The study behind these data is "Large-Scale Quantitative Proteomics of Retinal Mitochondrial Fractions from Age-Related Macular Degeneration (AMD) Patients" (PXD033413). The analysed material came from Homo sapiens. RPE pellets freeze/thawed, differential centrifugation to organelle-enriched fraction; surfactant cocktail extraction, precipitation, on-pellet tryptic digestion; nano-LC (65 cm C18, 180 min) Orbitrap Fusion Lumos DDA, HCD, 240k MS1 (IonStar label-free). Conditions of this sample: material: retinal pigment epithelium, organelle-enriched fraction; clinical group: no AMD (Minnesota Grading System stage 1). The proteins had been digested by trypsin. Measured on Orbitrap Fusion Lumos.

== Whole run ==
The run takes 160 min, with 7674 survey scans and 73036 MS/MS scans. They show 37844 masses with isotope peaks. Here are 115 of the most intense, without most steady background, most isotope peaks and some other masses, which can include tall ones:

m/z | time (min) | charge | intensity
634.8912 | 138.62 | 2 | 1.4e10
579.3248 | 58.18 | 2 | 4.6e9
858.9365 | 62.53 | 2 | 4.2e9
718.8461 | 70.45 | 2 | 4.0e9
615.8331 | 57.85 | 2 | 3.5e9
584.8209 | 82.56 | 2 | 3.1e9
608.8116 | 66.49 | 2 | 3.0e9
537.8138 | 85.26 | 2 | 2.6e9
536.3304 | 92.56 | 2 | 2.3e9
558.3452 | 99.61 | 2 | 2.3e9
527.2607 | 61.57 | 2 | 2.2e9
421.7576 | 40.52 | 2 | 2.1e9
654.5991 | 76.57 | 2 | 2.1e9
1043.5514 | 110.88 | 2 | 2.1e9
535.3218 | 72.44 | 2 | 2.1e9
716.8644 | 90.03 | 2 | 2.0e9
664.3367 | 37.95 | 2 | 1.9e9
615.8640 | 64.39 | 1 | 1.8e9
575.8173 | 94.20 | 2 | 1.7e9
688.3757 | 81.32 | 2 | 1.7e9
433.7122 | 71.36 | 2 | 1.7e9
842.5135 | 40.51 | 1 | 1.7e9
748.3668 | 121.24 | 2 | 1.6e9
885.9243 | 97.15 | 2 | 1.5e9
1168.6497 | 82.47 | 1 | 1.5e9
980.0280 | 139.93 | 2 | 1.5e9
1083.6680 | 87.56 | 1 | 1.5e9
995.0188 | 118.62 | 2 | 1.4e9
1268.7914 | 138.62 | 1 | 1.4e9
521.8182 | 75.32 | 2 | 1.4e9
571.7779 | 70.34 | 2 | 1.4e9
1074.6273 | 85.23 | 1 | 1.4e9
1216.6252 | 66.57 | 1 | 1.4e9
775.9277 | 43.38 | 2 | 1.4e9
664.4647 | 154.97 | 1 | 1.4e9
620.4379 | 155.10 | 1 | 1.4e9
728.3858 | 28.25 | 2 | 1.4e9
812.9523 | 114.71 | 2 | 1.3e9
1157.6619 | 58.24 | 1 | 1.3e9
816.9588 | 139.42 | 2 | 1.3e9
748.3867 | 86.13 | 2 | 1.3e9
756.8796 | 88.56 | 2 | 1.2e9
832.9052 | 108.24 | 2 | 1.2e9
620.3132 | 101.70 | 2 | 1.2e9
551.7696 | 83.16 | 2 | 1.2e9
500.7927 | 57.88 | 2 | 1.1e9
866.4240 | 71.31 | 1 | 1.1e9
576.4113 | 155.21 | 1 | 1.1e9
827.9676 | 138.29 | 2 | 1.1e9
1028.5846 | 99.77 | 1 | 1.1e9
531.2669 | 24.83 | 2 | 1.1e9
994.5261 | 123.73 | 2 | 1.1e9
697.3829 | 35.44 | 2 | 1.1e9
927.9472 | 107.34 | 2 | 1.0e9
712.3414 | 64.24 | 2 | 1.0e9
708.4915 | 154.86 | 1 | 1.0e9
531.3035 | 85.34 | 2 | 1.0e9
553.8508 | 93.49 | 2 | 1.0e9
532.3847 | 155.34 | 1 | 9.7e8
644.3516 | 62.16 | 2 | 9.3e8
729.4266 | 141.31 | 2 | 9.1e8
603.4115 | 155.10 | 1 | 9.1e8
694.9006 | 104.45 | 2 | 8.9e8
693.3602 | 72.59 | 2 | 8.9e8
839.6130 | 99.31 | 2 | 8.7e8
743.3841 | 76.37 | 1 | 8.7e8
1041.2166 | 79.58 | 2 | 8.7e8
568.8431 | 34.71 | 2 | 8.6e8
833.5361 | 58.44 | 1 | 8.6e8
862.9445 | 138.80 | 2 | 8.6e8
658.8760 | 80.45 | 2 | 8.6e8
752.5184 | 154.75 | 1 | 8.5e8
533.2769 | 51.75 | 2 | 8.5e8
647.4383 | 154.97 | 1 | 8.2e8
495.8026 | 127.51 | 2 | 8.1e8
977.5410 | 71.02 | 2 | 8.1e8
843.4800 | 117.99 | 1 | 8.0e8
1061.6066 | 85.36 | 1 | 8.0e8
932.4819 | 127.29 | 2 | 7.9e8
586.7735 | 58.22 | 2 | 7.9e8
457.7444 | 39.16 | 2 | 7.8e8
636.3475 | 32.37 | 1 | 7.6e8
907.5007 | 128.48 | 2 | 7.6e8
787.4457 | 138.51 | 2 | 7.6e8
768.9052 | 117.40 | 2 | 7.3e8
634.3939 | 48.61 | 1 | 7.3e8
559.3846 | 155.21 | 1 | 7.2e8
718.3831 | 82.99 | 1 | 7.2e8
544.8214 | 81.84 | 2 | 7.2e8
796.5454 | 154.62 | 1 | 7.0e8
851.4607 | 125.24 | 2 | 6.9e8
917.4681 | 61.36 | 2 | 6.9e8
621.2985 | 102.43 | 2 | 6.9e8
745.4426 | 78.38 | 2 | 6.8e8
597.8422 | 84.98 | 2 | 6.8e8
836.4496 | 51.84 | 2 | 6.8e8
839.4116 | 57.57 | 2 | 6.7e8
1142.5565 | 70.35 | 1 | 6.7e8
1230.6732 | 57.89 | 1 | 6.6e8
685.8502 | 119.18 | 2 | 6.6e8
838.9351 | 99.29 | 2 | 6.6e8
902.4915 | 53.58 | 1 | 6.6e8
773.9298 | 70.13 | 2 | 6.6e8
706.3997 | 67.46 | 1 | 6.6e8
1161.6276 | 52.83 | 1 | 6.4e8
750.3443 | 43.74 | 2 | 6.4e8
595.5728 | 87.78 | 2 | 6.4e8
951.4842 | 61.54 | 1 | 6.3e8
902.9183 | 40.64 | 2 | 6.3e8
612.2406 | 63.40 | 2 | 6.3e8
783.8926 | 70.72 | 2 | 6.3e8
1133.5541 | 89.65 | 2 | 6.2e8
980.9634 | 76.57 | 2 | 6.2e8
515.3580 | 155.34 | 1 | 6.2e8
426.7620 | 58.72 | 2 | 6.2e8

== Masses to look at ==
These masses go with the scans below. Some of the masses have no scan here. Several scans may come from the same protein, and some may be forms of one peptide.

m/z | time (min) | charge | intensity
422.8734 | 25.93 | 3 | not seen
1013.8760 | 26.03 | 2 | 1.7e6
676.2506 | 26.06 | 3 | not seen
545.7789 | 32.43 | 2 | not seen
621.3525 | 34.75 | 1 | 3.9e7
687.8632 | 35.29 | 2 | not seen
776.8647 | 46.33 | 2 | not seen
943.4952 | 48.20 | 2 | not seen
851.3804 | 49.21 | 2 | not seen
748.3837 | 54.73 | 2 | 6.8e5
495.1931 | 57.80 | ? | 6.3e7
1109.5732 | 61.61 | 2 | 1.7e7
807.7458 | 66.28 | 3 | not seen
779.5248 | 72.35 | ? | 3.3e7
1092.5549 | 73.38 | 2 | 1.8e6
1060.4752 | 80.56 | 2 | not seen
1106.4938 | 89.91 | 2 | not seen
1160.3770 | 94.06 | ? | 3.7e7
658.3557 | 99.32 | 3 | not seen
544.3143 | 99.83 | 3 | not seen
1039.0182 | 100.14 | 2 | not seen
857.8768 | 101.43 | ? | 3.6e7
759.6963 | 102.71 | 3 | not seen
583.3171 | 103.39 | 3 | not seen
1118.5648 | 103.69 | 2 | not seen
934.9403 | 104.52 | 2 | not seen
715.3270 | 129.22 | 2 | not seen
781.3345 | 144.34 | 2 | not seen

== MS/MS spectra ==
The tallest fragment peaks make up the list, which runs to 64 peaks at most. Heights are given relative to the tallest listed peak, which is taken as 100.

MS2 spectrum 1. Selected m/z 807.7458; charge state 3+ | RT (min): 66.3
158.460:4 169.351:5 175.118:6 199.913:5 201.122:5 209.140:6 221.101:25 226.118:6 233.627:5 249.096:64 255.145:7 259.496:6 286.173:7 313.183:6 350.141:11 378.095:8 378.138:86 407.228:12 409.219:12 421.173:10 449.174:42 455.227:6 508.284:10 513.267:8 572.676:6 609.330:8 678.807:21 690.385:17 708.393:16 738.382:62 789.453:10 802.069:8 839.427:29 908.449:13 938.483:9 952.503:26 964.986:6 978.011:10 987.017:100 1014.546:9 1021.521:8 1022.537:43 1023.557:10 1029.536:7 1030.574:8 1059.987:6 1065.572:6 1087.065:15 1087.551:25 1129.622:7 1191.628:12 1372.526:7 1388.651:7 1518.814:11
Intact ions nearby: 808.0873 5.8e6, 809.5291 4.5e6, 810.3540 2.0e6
Labelled peaks:
- 175.118: y1
- 221.101: a2
- 226.118: int(PQ)
- 249.096: b2
- 255.145: y2-17
- 350.141: a3
- 378.138: b3
- 449.174: b4
- 513.267: y5
- 678.807: b12(2+)
- 738.382: y7
- 802.069: p-17(3+)
- 839.427: y8
- 938.483: y17(2+)
- 952.503: y9
- 978.011: y18-18(2+)
- 987.017: y18(2+)
- 1022.537: y19(2+)
- 1087.065: y20(2+)
- 1518.814: y14
Rank 1: [Gln->pyro-Glu]-QHEAPSNRPLNELLTPQGPSPR - 90%
Protein: Serine/threonine-protein kinase A-Raf (ARAF, P10398)

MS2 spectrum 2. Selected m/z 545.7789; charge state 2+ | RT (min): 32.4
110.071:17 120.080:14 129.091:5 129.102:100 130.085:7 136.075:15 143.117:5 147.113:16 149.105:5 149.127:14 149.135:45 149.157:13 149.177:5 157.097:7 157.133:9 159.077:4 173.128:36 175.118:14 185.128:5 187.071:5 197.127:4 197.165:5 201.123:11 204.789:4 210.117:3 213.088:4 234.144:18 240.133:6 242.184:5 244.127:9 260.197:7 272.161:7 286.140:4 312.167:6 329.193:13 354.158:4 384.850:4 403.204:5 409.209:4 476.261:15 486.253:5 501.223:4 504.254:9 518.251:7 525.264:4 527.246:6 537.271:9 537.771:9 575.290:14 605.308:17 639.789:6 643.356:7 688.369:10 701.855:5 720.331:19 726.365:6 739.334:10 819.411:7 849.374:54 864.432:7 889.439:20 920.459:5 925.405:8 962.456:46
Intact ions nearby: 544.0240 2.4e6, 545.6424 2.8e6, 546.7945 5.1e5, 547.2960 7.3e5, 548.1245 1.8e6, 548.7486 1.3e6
Labelled peaks:
- 120.080: immonium F
- 175.118: y1
- 242.184: b2
- 312.167: y3-17
- 329.193: y3
- 476.261: y4
- 486.253: b4
- 537.271: p-17(2+)
- 537.771: p-17(2+) isotope
- 605.308: y5
- 720.331: y6
- 849.374: y7
- 962.456: y8
Rank 1: KLEDEFPGR - 99%
Protein: Selenoprotein W (SELENOW, P63302)

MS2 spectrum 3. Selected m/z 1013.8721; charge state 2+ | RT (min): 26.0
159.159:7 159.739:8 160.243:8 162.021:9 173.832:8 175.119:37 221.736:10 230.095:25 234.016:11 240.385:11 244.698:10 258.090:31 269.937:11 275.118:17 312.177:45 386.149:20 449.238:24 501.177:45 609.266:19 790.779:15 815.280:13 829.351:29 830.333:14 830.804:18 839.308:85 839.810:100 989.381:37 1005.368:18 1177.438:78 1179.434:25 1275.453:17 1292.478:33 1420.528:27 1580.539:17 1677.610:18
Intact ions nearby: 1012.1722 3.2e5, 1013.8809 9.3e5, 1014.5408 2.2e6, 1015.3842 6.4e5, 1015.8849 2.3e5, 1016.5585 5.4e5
Labelled peaks:
- 175.119: y1
- 230.095: int(PC[Carbamidomethyl]-28)
- 258.090: int(PC[Carbamidomethyl])
- 312.177: y2
- 386.149: int(PC[Carbamidomethyl]Q)
- 449.238: y3
- 501.177: int(PC[Carbamidomethyl]QD)
- 609.266: y4
- 790.779: y12(2+)
- 829.351: y6
- 839.308: y13(2+)
- 839.810: y13(2+) isotope
- 989.381: y7
- 1005.368: p-17(2+)
- 1177.438: y9
- 1275.453: y10-17
- 1292.478: y10
- 1420.528: y11
- 1677.610: y13
Rank 1: EGYPC[Carbamidomethyl]QDGMC[Carbamidomethyl]GYC[Carbamidomethyl]HHR - 99%
Protein: Neuronal acetylcholine receptor subunit alpha-3 (CHRNA3, P32297)

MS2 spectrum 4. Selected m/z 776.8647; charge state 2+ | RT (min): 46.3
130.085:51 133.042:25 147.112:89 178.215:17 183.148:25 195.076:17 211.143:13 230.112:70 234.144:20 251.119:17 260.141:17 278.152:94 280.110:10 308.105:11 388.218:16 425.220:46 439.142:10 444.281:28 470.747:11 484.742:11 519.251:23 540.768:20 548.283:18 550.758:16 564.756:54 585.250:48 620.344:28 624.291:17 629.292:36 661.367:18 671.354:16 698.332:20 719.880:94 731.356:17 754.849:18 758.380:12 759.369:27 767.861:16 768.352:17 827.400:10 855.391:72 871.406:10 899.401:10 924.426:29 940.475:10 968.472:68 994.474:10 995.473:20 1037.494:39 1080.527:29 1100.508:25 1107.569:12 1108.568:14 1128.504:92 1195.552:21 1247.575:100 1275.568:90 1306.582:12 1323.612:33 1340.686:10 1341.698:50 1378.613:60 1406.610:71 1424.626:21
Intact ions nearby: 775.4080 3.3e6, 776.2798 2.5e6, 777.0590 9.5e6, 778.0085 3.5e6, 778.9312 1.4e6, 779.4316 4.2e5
Labelled peaks:
- 130.085: y1-17
- 133.042: immonium C(cam)
- 147.112: y1
- 230.112: b2
- 260.141: y2-18
- 278.152: y2
- 280.110: int(C[Carbamidomethyl]F-28)
- 308.105: int(C[Carbamidomethyl]F)
- 425.220: y3
- 439.142: int(C[Carbamidomethyl]FM)
- 484.742: b8(2+)
- 540.768: y8(2+)
- 564.756: b9(2+)
- 585.250: y4
- 629.292: b5
- 698.332: y5
- 767.861: p-18(2+)
- 768.352: p-17(2+)
- 827.400: a7
- 855.391: b7
- 924.426: y7
- 940.475: a8
- 968.472: b8
- 1080.527: y8
- 1100.508: a9
- 1128.504: b9
- 1195.552: y9
- 1247.575: a10
- 1275.568: b10
- 1306.582: y10-17
- 1323.612: y10
- 1378.613: a11
- 1406.610: b11
Rank 1: TQQDRPEIC[Carbamidomethyl]FMK - 99%
Protein: Calcium-transporting ATPase type 2C member 1 (ATP2C1, P98194)

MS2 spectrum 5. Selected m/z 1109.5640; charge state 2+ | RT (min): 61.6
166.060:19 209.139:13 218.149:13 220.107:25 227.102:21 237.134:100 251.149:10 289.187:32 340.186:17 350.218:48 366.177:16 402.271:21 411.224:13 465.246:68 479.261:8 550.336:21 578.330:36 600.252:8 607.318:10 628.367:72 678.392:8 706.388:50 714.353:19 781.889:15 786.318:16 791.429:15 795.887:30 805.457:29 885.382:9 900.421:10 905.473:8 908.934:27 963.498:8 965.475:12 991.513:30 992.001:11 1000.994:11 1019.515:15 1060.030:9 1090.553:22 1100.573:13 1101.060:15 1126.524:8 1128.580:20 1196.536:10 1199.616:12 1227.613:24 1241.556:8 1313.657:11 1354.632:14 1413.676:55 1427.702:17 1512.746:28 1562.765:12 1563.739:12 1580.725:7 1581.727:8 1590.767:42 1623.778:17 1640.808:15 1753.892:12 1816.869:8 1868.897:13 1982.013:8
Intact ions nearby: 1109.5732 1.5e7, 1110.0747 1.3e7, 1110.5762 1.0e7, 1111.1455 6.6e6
Labelled peaks:
- 209.139: a2
- 218.149: y2
- 227.102: int(PE)
- 237.134: b2
- 251.149: int(HL)
- 289.187: y3
- 340.186: int(PEI)
- 350.218: b3
- 366.177: int(HLD)
- 402.271: y4
- 411.224: int(PEIA)
- 465.246: b4
- 479.261: int(HLDI)
- 550.336: a5
- 578.330: b5
- 628.367: y6
- 678.392: a6
- 706.388: b6
- 714.353: b13(2+)
- 791.429: y7
- 795.887: b14(2+)
- 805.457: b7
- 900.421: b16-17(2+)
- 905.473: y8
- 908.934: b16(2+)
- 965.475: b17(2+)
- 991.513: b9
- 1000.994: b18(2+)
- 1019.515: y9
- 1060.030: y19(2+)
- 1090.553: y10
- 1101.060: p-17(2+)
- 1128.580: b10
- 1199.616: b11
- 1227.613: y11
- 1313.657: b12
- 1413.676: y13
- 1427.702: b13
- 1512.746: y14
- 1562.765: a14
- 1590.767: b14
- 1623.778: y15-17
- 1640.808: y15
- 1753.892: y16
- 1816.869: b16
- 1868.897: y17
- 1982.013: y18
Rank 1: VHLDIQVGEHANNYPEIAAK - 99%
Protein: Transmembrane emp24 domain-containing protein 4 (TMED4, Q7Z7H5)

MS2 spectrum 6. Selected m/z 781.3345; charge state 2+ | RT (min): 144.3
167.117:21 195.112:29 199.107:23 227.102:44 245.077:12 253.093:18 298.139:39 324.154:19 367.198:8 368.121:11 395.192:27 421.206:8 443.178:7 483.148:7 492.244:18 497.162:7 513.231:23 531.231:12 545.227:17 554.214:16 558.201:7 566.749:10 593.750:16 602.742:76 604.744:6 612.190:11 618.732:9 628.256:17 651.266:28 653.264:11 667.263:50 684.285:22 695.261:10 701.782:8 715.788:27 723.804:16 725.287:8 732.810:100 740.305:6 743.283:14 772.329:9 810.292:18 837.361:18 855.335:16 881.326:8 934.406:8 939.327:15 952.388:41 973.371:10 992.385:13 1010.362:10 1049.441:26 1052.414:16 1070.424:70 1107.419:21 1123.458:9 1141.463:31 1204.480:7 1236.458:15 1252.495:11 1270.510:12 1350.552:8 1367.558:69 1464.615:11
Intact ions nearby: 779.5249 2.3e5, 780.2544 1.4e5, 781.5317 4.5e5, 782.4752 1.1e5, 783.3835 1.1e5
Labelled peaks:
- 167.117: a2
- 195.112: b2
- 199.107: int(PT)
- 227.102: int(PE)
- 245.077: int(ED)
- 253.093: int(DH)
- 298.139: int(PEA)
- 324.154: int(PPE)
- 368.121: int(DDH)
- 395.192: int(PPEA)
- 421.206: b4
- 443.178: int(PTED)
- 483.148: int(DDHD)
- 492.244: b5
- 497.162: int(EDDH)
- 513.231: y4
- 558.201: int(PTEDD)
- 593.750: b11(2+)
- 628.256: y5
- 651.266: b12(2+)
- 684.285: y12(2+)
- 695.261: int(PTEDDH)
- 715.788: b13(2+)
- 723.804: y13-18(2+)
- 732.810: y13(2+)
- 743.283: y6
- 772.329: p-18(2+)
- 934.406: b9
- 973.371: y8
- 1049.441: b10
- 1052.414: y9-18
- 1070.424: y9
- 1123.458: y10-18
- 1141.463: y10
- 1252.495: y11-18
- 1270.510: y11
- 1367.558: y12
- 1464.615: y13
Rank 1: PPPEAPTEDDHDEL - 99%
Protein: Glucosidase 2 subunit beta (PRKCSH, P14314)

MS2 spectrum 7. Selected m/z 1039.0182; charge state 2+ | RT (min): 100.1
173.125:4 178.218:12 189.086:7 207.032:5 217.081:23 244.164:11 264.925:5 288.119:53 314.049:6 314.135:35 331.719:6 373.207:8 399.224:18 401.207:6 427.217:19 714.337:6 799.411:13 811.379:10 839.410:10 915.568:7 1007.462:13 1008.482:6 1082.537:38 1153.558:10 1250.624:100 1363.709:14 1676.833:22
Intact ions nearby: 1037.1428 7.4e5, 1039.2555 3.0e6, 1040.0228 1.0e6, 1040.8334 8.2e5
Labelled peaks:
- 189.086: a2
- 217.081: b2
- 244.164: y2
- 288.119: b3
- 314.135: int(PTD)
- 373.207: y3
- 401.207: b4
- 427.217: int(LPTD)
- 714.337: b7
- 799.411: y7
- 1082.537: y10
- 1153.558: y11
- 1250.624: y12
- 1363.709: y13
- 1676.833: y16
Rank 1: SEALPTDLPAPS[Formyl]APDLTEPK - 40%
Protein: Glucosidase 2 subunit beta (PRKCSH, P14314), if the peptide is right

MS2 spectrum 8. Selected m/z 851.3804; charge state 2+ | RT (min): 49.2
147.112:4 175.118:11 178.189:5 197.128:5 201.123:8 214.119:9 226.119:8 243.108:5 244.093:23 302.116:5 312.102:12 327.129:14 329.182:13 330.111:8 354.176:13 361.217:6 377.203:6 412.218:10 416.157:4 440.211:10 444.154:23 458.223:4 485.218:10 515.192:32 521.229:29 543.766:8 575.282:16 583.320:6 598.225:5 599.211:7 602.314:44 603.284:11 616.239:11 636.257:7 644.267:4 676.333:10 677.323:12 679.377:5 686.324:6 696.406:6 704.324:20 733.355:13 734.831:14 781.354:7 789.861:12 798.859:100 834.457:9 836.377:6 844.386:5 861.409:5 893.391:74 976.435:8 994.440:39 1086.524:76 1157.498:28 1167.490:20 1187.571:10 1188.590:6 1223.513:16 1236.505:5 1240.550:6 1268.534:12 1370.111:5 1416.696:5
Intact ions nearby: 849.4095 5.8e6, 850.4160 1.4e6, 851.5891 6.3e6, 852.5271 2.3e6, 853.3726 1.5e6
Labelled peaks:
- 147.112: y1
- 302.116: a3
- 312.102: b3-18
- 330.111: b3
- 354.176: int(PQQ)
- 377.203: y3
- 416.157: a4
- 444.154: b4
- 485.218: int(PQQM)
- 515.192: b5
- 543.766: y9(2+)
- 598.225: b6-18
- 599.211: b6-17
- 602.314: y5
- 616.239: b6
- 733.355: y6
- 844.386: y7-17
- 861.409: y7
- 1086.524: y9
- 1187.571: y10
Rank 1: C[Pyro-carbamidomethyl]SVNATPQQMPQTEK - 70%
Protein: Presequence protease, mitochondrial (PITRM1, Q5JRX3), if the peptide is right

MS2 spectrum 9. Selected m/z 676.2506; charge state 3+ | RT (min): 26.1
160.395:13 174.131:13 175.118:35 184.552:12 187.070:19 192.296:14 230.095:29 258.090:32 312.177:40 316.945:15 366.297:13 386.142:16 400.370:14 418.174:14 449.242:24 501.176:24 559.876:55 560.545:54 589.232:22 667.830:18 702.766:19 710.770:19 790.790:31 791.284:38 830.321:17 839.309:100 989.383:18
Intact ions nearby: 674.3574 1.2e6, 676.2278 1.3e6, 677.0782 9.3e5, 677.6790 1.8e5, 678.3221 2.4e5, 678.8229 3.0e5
The same neutral mass as scan 3, at another charge and at about the same time. The peaks in common include scan 3's y1, y2, y3, y7, y12(2+) and y13(2+).
Labelled peaks:
- 175.118: y1
- 187.070: b2
- 230.095: int(PC[Carbamidomethyl]-28)
- 258.090: int(PC[Carbamidomethyl])
- 312.177: y2
- 449.242: y3
- 501.176: int(PC[Carbamidomethyl]QD)
- 559.876: y13(3+)
- 589.232: y9(2+)
- 710.770: y11(2+)
- 790.790: y12(2+)
- 830.321: y13-18(2+)
- 839.309: y13(2+)
- 989.383: y7
Rank 1: EGYPC[Carbamidomethyl]QDGMC[Carbamidomethyl]GYC[Carbamidomethyl]HHR - 99%
Protein: Neuronal acetylcholine receptor subunit alpha-3 (CHRNA3, P32297)

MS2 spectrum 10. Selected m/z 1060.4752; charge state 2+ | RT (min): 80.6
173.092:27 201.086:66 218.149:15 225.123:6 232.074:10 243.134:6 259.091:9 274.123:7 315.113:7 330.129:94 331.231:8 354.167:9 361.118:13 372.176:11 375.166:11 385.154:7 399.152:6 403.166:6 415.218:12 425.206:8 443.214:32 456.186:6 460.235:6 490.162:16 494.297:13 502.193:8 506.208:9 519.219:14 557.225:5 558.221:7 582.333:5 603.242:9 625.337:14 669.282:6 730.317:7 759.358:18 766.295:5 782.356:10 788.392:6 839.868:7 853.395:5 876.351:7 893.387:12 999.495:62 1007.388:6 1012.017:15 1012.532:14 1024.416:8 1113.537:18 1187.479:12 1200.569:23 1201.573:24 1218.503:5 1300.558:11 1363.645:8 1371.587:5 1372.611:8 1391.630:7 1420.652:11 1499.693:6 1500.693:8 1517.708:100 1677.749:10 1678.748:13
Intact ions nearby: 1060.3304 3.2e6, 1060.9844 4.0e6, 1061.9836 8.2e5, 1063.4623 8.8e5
Labelled peaks:
- 173.092: a2
- 201.086: b2
- 218.149: y2
- 225.123: int(EL-18)
- 243.134: int(EL)
- 259.091: int(EE)
- 274.123: int(LC[Carbamidomethyl])
- 315.113: int(C[Carbamidomethyl]PG)
- 330.129: b3
- 331.231: y3
- 354.167: int(EEL-18)
- 372.176: int(EEL)
- 375.166: int(PNY)
- 385.154: int(ELC[Carbamidomethyl]-18)
- 403.166: int(ELC[Carbamidomethyl])
- 415.218: a4
- 425.206: b4-18
- 443.214: b4
- 494.297: y4
- 506.208: int(PNYM)
- 519.219: int(PGYSN)
- 603.242: b5
- 625.337: y5
- 759.358: y13(2+)
- 782.356: int(PNYMYL)
- 788.392: y6
- 999.495: y8
- 1113.537: y9
- 1200.569: y10
- 1201.573: y10 isotope
- 1218.503: b11
- 1363.645: y11
- 1420.652: y12
- 1499.693: y13-18
- 1500.693: y13-17
- 1517.708: y13
- 1677.749: y14
- 1678.748: y14 isotope
Rank 1: AEELC[Carbamidomethyl]PGYSNPNYMYLAK - 99%
Protein: Regulator of microtubule dynamics protein 2 (RMDN2, Q96LZ7)

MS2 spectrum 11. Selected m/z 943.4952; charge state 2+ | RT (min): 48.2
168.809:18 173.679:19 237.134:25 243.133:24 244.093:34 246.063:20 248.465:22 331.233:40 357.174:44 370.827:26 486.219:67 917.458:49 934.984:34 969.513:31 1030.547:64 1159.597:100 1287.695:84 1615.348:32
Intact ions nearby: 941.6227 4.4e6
Labelled peaks:
- 243.133: b2
- 244.093: int(EN)
- 331.233: y3
- 357.174: b3
- 486.219: b4
- 917.458: y8
- 934.984: p-17(2+)
- 969.513: b8
- 1030.547: y9
- 1159.597: y10
- 1287.695: y11
Rank 1: IENELKEINTNQEALK - 99%
Protein: V-type proton ATPase 116 kDa subunit a 1 (ATP6V0A1, Q93050)

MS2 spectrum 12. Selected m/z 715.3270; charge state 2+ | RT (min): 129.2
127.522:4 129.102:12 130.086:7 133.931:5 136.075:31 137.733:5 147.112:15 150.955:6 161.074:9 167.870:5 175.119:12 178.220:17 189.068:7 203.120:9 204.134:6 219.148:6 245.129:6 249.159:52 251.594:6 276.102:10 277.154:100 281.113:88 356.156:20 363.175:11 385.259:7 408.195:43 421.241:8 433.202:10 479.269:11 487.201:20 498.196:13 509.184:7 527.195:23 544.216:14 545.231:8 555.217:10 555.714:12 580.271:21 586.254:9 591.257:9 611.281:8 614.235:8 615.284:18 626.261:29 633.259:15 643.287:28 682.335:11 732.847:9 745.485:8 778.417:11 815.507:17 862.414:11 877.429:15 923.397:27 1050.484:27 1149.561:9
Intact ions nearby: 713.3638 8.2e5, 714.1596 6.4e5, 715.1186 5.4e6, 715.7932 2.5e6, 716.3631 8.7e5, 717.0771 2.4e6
Labelled peaks:
- 136.075: immonium Y
- 161.074: int(MG-28)
- 189.068: int(MG)
- 249.159: a2
- 277.154: b2
- 281.113: y2
- 356.156: int(PSGN)
- 408.195: b3
- 487.201: int(PSGNM)
- 544.216: int(PSGNMG)
- 862.414: b8
- 923.397: y9
- 1050.484: b10
- 1149.561: b11
Rank 1: YIMVPSGNMGVFD - 99%
Protein: Protein cornichon homolog 4 (CNIH4, Q9P003)

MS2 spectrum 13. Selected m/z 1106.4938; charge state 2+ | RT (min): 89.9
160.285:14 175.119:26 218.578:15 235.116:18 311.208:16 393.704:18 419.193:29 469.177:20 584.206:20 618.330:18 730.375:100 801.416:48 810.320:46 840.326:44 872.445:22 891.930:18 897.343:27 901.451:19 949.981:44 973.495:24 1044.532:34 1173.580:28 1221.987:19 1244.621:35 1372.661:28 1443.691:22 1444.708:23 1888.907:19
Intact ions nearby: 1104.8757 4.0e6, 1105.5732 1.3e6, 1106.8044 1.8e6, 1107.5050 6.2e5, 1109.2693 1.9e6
Labelled peaks:
- 175.119: y1
- 419.193: y3
- 469.177: b4
- 584.206: b5
- 730.375: y6
- 801.416: y7
- 840.326: b8
- 872.445: y8
- 897.343: b9
- 973.495: y9
- 1044.532: y10
- 1173.580: y11
- 1244.621: y12
- 1372.661: y14
- 1443.691: y15
Rank 1: C[Pyro-carbamidomethyl]PLDDGQAGAAEATAAPTLEDR - 70%
Protein: G-protein-signaling modulator 1 (GPSM1, Q86YR5), if the peptide is right

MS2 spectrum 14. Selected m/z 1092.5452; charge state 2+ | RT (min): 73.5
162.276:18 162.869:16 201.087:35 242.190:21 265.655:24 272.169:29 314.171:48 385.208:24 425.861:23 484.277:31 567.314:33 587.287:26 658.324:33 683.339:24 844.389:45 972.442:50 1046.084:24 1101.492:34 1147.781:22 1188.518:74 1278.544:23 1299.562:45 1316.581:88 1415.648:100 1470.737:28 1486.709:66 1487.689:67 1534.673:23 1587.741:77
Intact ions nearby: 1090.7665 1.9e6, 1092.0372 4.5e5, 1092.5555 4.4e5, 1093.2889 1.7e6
Labelled peaks:
- 201.087: b2
- 272.169: y2
- 314.171: b3
- 484.277: b5
- 587.287: y7
- 658.324: y8
- 844.389: y10
- 972.442: y11
- 1101.492: y12
- 1188.518: y13
- 1299.562: y14-17
- 1316.581: y14
- 1415.648: y15
- 1486.709: y16
- 1587.741: y17
Rank 1: AELVALTAVQSEQGEAGGGGSPR - 99%
Protein: Potassium voltage-gated channel subfamily KQT member 4 (KCNQ4, P56696)

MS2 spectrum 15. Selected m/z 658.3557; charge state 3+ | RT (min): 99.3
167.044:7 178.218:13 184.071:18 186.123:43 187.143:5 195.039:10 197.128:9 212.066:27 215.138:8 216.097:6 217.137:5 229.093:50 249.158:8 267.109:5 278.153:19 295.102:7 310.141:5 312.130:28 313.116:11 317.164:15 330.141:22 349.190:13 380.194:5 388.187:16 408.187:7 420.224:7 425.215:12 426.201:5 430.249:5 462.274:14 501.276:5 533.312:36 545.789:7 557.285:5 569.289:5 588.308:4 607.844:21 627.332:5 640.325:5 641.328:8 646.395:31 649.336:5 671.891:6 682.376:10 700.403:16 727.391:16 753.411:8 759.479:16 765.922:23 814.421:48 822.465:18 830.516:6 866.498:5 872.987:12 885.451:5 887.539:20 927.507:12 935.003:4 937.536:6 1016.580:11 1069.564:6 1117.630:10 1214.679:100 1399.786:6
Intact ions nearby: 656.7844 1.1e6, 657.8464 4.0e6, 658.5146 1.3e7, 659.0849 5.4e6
Labelled peaks:
- 186.123: int(GK)
- 187.143: int(TL-28)
- 197.128: int(TL-18)
- 212.066: b2-17
- 215.138: int(TL)
- 216.097: int(NT)
- 229.093: b2
- 278.153: y2
- 312.130: b3-18
- 313.116: b3-17
- 317.164: int(MGK)
- 330.141: b3
- 349.190: y3
- 380.194: b7(2+)
- 425.215: b4-18
- 426.201: b4-17
- 430.249: int(LMGK)
- 462.274: y4
- 533.312: y5
- 569.289: int(PTEGAL)
- 607.844: y12(2+)
- 646.395: y6
- 671.891: y13(2+)
- 700.403: y14(2+)
- 759.479: y7
- 765.922: y15(2+)
- 822.465: y16(2+)
- 830.516: y8
- 872.987: y17(2+)
- 887.539: y9
- 1016.580: y10
- 1117.630: y11
- 1214.679: y12
- 1399.786: y14
Rank 1: NNTLMGKPTEGALIALAMK - 99%
Protein: Calcium-transporting ATPase type 2C member 1 (ATP2C1, P98194)

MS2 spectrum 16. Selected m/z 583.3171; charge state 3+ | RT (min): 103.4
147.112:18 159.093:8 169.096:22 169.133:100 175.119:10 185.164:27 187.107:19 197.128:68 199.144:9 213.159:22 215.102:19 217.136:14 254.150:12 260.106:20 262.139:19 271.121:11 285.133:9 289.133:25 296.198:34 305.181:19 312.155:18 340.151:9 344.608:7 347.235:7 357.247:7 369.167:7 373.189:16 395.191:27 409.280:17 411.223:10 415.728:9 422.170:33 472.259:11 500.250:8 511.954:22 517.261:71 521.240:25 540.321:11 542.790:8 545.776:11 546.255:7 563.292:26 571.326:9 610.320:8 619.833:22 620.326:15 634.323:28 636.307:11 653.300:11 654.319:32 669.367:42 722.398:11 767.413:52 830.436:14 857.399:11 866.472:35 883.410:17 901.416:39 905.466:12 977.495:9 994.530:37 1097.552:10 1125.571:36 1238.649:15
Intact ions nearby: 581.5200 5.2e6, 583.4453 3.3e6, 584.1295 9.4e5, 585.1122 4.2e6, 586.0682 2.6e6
Labelled peaks:
- 147.112: y1
- 187.107: a2
- 215.102: b2
- 296.198: int(PVV)
- 305.181: y3
- 312.155: b3
- 373.189: int(IMQ)
- 409.280: int(PVVI)
- 411.223: b4
- 472.259: int(VIMQ)
- 511.954: y14(3+)
- 517.261: y5
- 540.321: int(PVVIM)
- 563.292: y10(2+)
- 619.833: y11(2+)
- 636.307: y6-18
- 654.319: y6
- 669.367: y12(2+)
- 767.413: y7
- 866.472: y8
- 977.495: y9-17
- 994.530: y9
- 1125.571: y10
- 1238.649: y11
Rank 1: VDPVVIMQVIHPDGTK - 99%
Protein: NAD-capped RNA hydrolase NUDT12 (NUDT12, Q9BQG2)

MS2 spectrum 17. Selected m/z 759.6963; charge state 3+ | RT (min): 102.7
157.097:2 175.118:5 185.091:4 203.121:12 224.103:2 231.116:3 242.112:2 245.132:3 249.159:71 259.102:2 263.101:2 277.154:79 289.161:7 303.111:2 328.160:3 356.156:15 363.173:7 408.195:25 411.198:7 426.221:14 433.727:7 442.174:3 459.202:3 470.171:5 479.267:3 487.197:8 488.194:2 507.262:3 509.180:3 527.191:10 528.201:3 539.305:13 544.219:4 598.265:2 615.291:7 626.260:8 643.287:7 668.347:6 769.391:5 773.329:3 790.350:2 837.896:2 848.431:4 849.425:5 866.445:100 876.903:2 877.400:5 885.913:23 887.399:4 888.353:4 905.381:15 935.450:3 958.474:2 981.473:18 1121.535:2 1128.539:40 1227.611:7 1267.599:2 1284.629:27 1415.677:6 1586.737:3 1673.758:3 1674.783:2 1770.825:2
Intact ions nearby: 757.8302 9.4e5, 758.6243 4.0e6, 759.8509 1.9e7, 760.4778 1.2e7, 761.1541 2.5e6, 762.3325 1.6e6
Relative to scan 12, the neutral mass is about 847.43 Da heavier. Shared peaks include that scan's b2 and b3. Shifted by that mass: that scan's y2 to 1128.539 (y9 here), y9 to 1770.825 (y16 here).
Labelled peaks:
- 157.097: int(GV)
- 175.118: y1
- 185.091: int(PS)
- 203.121: int(MV-28)
- 224.103: int(PSG-18)
- 231.116: int(MV)
- 242.112: int(PSG)
- 245.132: int(IM)
- 249.159: a2
- 259.102: int(SGN)
- 263.101: int(FD)
- 277.154: b2
- 289.161: y2
- 303.111: int(GNM)
- 356.156: int(PSGN)
- 408.195: b3
- 426.221: y3
- 433.727: y7(2+)
- 479.267: a4
- 487.197: int(PSGNM)
- 507.262: b4
- 539.305: y4
- 544.219: int(PSGNMG)
- 668.347: y5
- 769.391: y6
- 848.431: y7-18
- 849.425: y7-17
- 866.445: y7
- 876.903: y16-18(2+)
- 877.400: y16-17(2+)
- 885.913: y16(2+)
- 935.450: y17(2+)
- 981.473: y8
- 1128.539: y9
- 1227.611: y10
- 1267.599: y11-17
- 1284.629: y11
- 1415.677: y12
- 1586.737: y14
- 1673.758: y15
- 1770.825: y16
Rank 1: YIMVPSGNMGVFDPTEIHNR - 99%
Protein: Protein cornichon homolog 4 (CNIH4, Q9P003)

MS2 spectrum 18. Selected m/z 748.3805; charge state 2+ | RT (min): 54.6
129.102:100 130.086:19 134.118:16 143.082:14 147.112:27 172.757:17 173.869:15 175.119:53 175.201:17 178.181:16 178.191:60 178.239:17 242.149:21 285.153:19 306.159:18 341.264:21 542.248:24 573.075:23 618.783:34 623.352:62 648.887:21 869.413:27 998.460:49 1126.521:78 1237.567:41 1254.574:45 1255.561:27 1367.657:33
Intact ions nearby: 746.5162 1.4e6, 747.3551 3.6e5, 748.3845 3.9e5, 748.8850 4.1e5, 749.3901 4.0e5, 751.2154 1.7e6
Labelled peaks:
- 175.119: y1
- 242.149: int(LQ)
- 618.783: y10-18(2+)
- 623.352: y5
- 869.413: y7
- 998.460: y8
- 1126.521: y9
- 1254.574: y10
- 1367.657: y11
Rank 1: KLQQEMDSLTFR - 99%
Protein: Protein phosphatase 1 regulatory subunit 21 (PPP1R21, Q6ZMI0)

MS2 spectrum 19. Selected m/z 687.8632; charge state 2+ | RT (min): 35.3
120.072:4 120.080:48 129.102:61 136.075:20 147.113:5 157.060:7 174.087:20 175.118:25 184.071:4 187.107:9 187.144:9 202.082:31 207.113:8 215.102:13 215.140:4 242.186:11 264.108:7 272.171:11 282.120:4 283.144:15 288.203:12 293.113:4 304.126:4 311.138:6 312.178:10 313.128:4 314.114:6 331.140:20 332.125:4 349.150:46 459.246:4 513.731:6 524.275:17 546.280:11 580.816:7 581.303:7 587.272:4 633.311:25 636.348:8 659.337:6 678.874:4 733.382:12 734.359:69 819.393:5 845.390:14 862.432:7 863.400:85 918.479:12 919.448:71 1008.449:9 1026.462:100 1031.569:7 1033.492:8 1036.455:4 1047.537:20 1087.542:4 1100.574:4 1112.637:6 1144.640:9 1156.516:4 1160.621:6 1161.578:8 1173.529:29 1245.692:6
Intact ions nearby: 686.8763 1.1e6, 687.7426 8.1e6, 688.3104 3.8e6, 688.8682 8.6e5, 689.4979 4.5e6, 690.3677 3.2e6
Labelled peaks:
- 175.118: y1
- 187.107: a2
- 215.102: b2
- 288.203: y2
- 524.275: y10(2+)
- 580.816: y11(2+)
- 733.382: y7
- 845.390: y8-17
- 862.432: y8
- 919.448: y9
- 1047.537: y10
- 1160.621: y11
Rank 1: DVLKGESAASEIR - 99%
Protein: Retinol dehydrogenase 12 (RDH12, Q96NR8)
Probably co-isolated: NSFYETSSFHR/2 at m/z 687.81, with b2 202.082, y2 312.178, b3 349.150, y3 459.246, y4 546.280, y5 633.311, y6 734.359, y7 863.400, y8 1026.462, y9 1173.529

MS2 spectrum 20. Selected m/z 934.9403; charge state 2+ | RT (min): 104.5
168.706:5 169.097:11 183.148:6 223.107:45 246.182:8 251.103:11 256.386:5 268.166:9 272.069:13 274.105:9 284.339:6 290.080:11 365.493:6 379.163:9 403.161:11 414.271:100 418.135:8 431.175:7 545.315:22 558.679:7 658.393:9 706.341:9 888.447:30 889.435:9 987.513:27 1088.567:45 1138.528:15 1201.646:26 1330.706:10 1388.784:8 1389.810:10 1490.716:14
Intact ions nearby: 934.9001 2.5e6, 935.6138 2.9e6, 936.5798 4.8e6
Labelled peaks:
- 169.097: int(PA)
- 223.107: a2
- 246.182: y2
- 251.103: b2
- 268.166: int(PAV)
- 272.069: int(C[Carbamidomethyl]E-18)
- 290.080: int(C[Carbamidomethyl]E)
- 379.163: b3
- 414.271: y4
- 431.175: int(TVDD)
- 545.315: y5
- 658.393: y6
- 888.447: y8
- 987.513: y9
- 1088.567: y10
- 1201.646: y11
- 1330.706: y12
- 1490.716: y13
Rank 1: SYQC[Carbamidomethyl]ELTVDDIMPAVK - 99%
Protein: Potassium voltage-gated channel subfamily KQT member 4 (KCNQ4, P56696)

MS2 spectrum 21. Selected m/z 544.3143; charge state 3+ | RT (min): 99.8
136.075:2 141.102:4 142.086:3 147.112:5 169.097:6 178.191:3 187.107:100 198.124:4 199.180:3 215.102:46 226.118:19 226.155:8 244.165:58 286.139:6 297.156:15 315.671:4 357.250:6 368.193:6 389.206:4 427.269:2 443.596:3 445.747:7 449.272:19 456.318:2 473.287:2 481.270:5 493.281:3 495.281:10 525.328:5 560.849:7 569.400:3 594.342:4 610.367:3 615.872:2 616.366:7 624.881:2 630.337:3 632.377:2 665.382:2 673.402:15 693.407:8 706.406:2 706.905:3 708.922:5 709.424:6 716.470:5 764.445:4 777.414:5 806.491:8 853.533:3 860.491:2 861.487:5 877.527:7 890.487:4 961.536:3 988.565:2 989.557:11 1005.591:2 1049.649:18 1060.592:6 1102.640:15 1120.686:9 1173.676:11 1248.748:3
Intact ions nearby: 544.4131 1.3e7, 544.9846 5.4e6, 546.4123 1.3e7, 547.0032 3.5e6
Labelled peaks:
- 141.102: int(AP-28)
- 147.112: y1
- 169.097: int(AP)
- 187.107: a2
- 198.124: int(PQ-28)
- 215.102: b2
- 226.118: int(PQ)
- 226.155: y2-18
- 244.165: y2
- 286.139: b3
- 297.156: int(APQ)
- 357.250: y3
- 368.193: int(APQA)
- 427.269: y7(2+)
- 449.272: y12(3+)
- 456.318: y4
- 525.328: y9(2+)
- 560.849: y10(2+)
- 569.400: y5
- 594.342: int(PVHFL)
- 616.366: y11-17(2+)
- 624.881: y11(2+)
- 630.337: int(PQAPVH)
- 673.402: y12(2+)
- 693.407: int(PVHFLV)
- 708.922: y13(2+)
- 709.424: y13(2+) isotope
- 716.470: y6
- 853.533: y7
- 1049.649: y9
- 1120.686: y10
- 1248.748: y11
Rank 1: DVAPQAPVHFLVIPK - 99%
Protein: Adenosine 5'-monophosphoramidase HINT2 (HINT2, Q9BX68)

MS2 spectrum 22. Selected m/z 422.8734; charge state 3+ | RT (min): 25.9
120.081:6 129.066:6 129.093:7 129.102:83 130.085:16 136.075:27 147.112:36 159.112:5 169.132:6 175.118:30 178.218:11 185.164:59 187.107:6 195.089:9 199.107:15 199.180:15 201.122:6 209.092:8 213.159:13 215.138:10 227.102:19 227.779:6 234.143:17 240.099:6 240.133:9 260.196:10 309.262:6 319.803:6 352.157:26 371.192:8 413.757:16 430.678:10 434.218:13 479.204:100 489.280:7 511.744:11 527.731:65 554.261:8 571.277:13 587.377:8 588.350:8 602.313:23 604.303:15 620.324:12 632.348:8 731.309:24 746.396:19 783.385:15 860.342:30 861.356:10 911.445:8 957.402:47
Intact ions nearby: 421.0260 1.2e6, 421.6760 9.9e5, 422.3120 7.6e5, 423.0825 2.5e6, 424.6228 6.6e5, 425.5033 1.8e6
Labelled peaks:
- 175.118: y1
- 185.164: a2
- 199.107: int(PE-28)
- 209.092: int(PE-18)
- 213.159: b2
- 227.102: int(PE)
- 319.803: y7(3+)
- 352.157: y8(3+)
- 430.678: y6(2+)
- 434.218: y3
- 479.204: y7(2+)
- 527.731: y8(2+)
- 571.277: y4
- 731.309: y5
- 860.342: y6
- 957.402: y7
Rank 1: LVPPEC[Carbamidomethyl]HC[Carbamidomethyl]VR - 99%
Protein: Calcium-transporting ATPase type 2C member 1 (ATP2C1, P98194)

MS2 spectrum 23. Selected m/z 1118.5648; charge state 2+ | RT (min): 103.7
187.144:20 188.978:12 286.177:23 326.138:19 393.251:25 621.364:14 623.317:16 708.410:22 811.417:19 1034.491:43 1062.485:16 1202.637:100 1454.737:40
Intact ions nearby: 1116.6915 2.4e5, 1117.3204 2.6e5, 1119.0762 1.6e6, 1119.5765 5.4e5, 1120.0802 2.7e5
Labelled peaks:
- 187.144: a2
- 286.177: b3
- 393.251: y3
- 621.364: y5
- 1034.491: b9
- 1202.637: y12
- 1454.737: y14
Rank 1: TIAYGYIHDPSGGPVSLDFVK - 90%
Protein: Sarcosine dehydrogenase, mitochondrial (SARDH, Q9UL12)

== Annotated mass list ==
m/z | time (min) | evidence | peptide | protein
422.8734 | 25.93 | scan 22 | LVPPEC[Carbamidomethyl]HC[Carbamidomethyl]VR | ATP2C1
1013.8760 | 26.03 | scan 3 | EGYPC[Carbamidomethyl]QDGMC[Carbamidomethyl]GYC[Carbamidomethyl]HHR | CHRNA3
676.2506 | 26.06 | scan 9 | EGYPC[Carbamidomethyl]QDGMC[Carbamidomethyl]GYC[Carbamidomethyl]HHR | CHRNA3
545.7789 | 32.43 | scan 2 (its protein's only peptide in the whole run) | KLEDEFPGR | SELENOW (rests on one peptide)
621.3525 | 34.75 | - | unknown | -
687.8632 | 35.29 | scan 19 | DVLKGESAASEIR | RDH12
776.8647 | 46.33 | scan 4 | TQQDRPEIC[Carbamidomethyl]FMK | ATP2C1
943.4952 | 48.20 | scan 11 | IENELKEINTNQEALK | ATP6V0A1
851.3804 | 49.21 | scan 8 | C[Pyro-carbamidomethyl]SVNATPQQMPQTEK (uncertain) | PITRM1, if the peptide is right
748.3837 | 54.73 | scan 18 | KLQQEMDSLTFR | PPP1R21
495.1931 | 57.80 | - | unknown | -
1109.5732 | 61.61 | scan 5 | VHLDIQVGEHANNYPEIAAK | TMED4
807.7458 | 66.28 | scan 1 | [Gln->pyro-Glu]-QHEAPSNRPLNELLTPQGPSPR | ARAF
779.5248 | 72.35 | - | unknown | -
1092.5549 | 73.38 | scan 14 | AELVALTAVQSEQGEAGGGGSPR | KCNQ4
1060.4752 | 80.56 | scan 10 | AEELC[Carbamidomethyl]PGYSNPNYMYLAK | RMDN2
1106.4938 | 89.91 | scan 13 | C[Pyro-carbamidomethyl]PLDDGQAGAAEATAAPTLEDR (uncertain) | GPSM1, if the peptide is right
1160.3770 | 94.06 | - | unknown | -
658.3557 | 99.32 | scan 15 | NNTLMGKPTEGALIALAMK | ATP2C1
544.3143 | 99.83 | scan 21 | DVAPQAPVHFLVIPK | HINT2
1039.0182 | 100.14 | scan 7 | SEALPTDLPAPS[Formyl]APDLTEPK (only a guess) | PRKCSH, if the peptide is right
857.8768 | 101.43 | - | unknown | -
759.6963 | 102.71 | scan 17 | YIMVPSGNMGVFDPTEIHNR | CNIH4
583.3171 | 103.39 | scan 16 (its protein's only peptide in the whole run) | VDPVVIMQVIHPDGTK | NUDT12 (rests on one peptide)
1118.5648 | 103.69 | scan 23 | TIAYGYIHDPSGGPVSLDFVK | SARDH
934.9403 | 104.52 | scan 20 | SYQC[Carbamidomethyl]ELTVDDIMPAVK | KCNQ4
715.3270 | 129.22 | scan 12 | YIMVPSGNMGVFD | CNIH4
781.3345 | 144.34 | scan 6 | PPPEAPTEDDHDEL | PRKCSH

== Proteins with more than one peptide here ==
- Scans 4, 15 and 22: 3 peptides of Calcium-transporting ATPase type 2C member 1 (ATP2C1, P98194). These scans cover residues 134-143, 418-436 and 469-480 of its 919 residues.
- Scans 12 and 17: 2 peptides of Protein cornichon homolog 4 (CNIH4, Q9P003). These scans cover residues 85-104 of its 139 residues.
- Scans 14 and 20: 2 peptides of Potassium voltage-gated channel subfamily KQT member 4 (KCNQ4, P56696). These scans cover residues 21-43 and 516-531 of its 695 residues.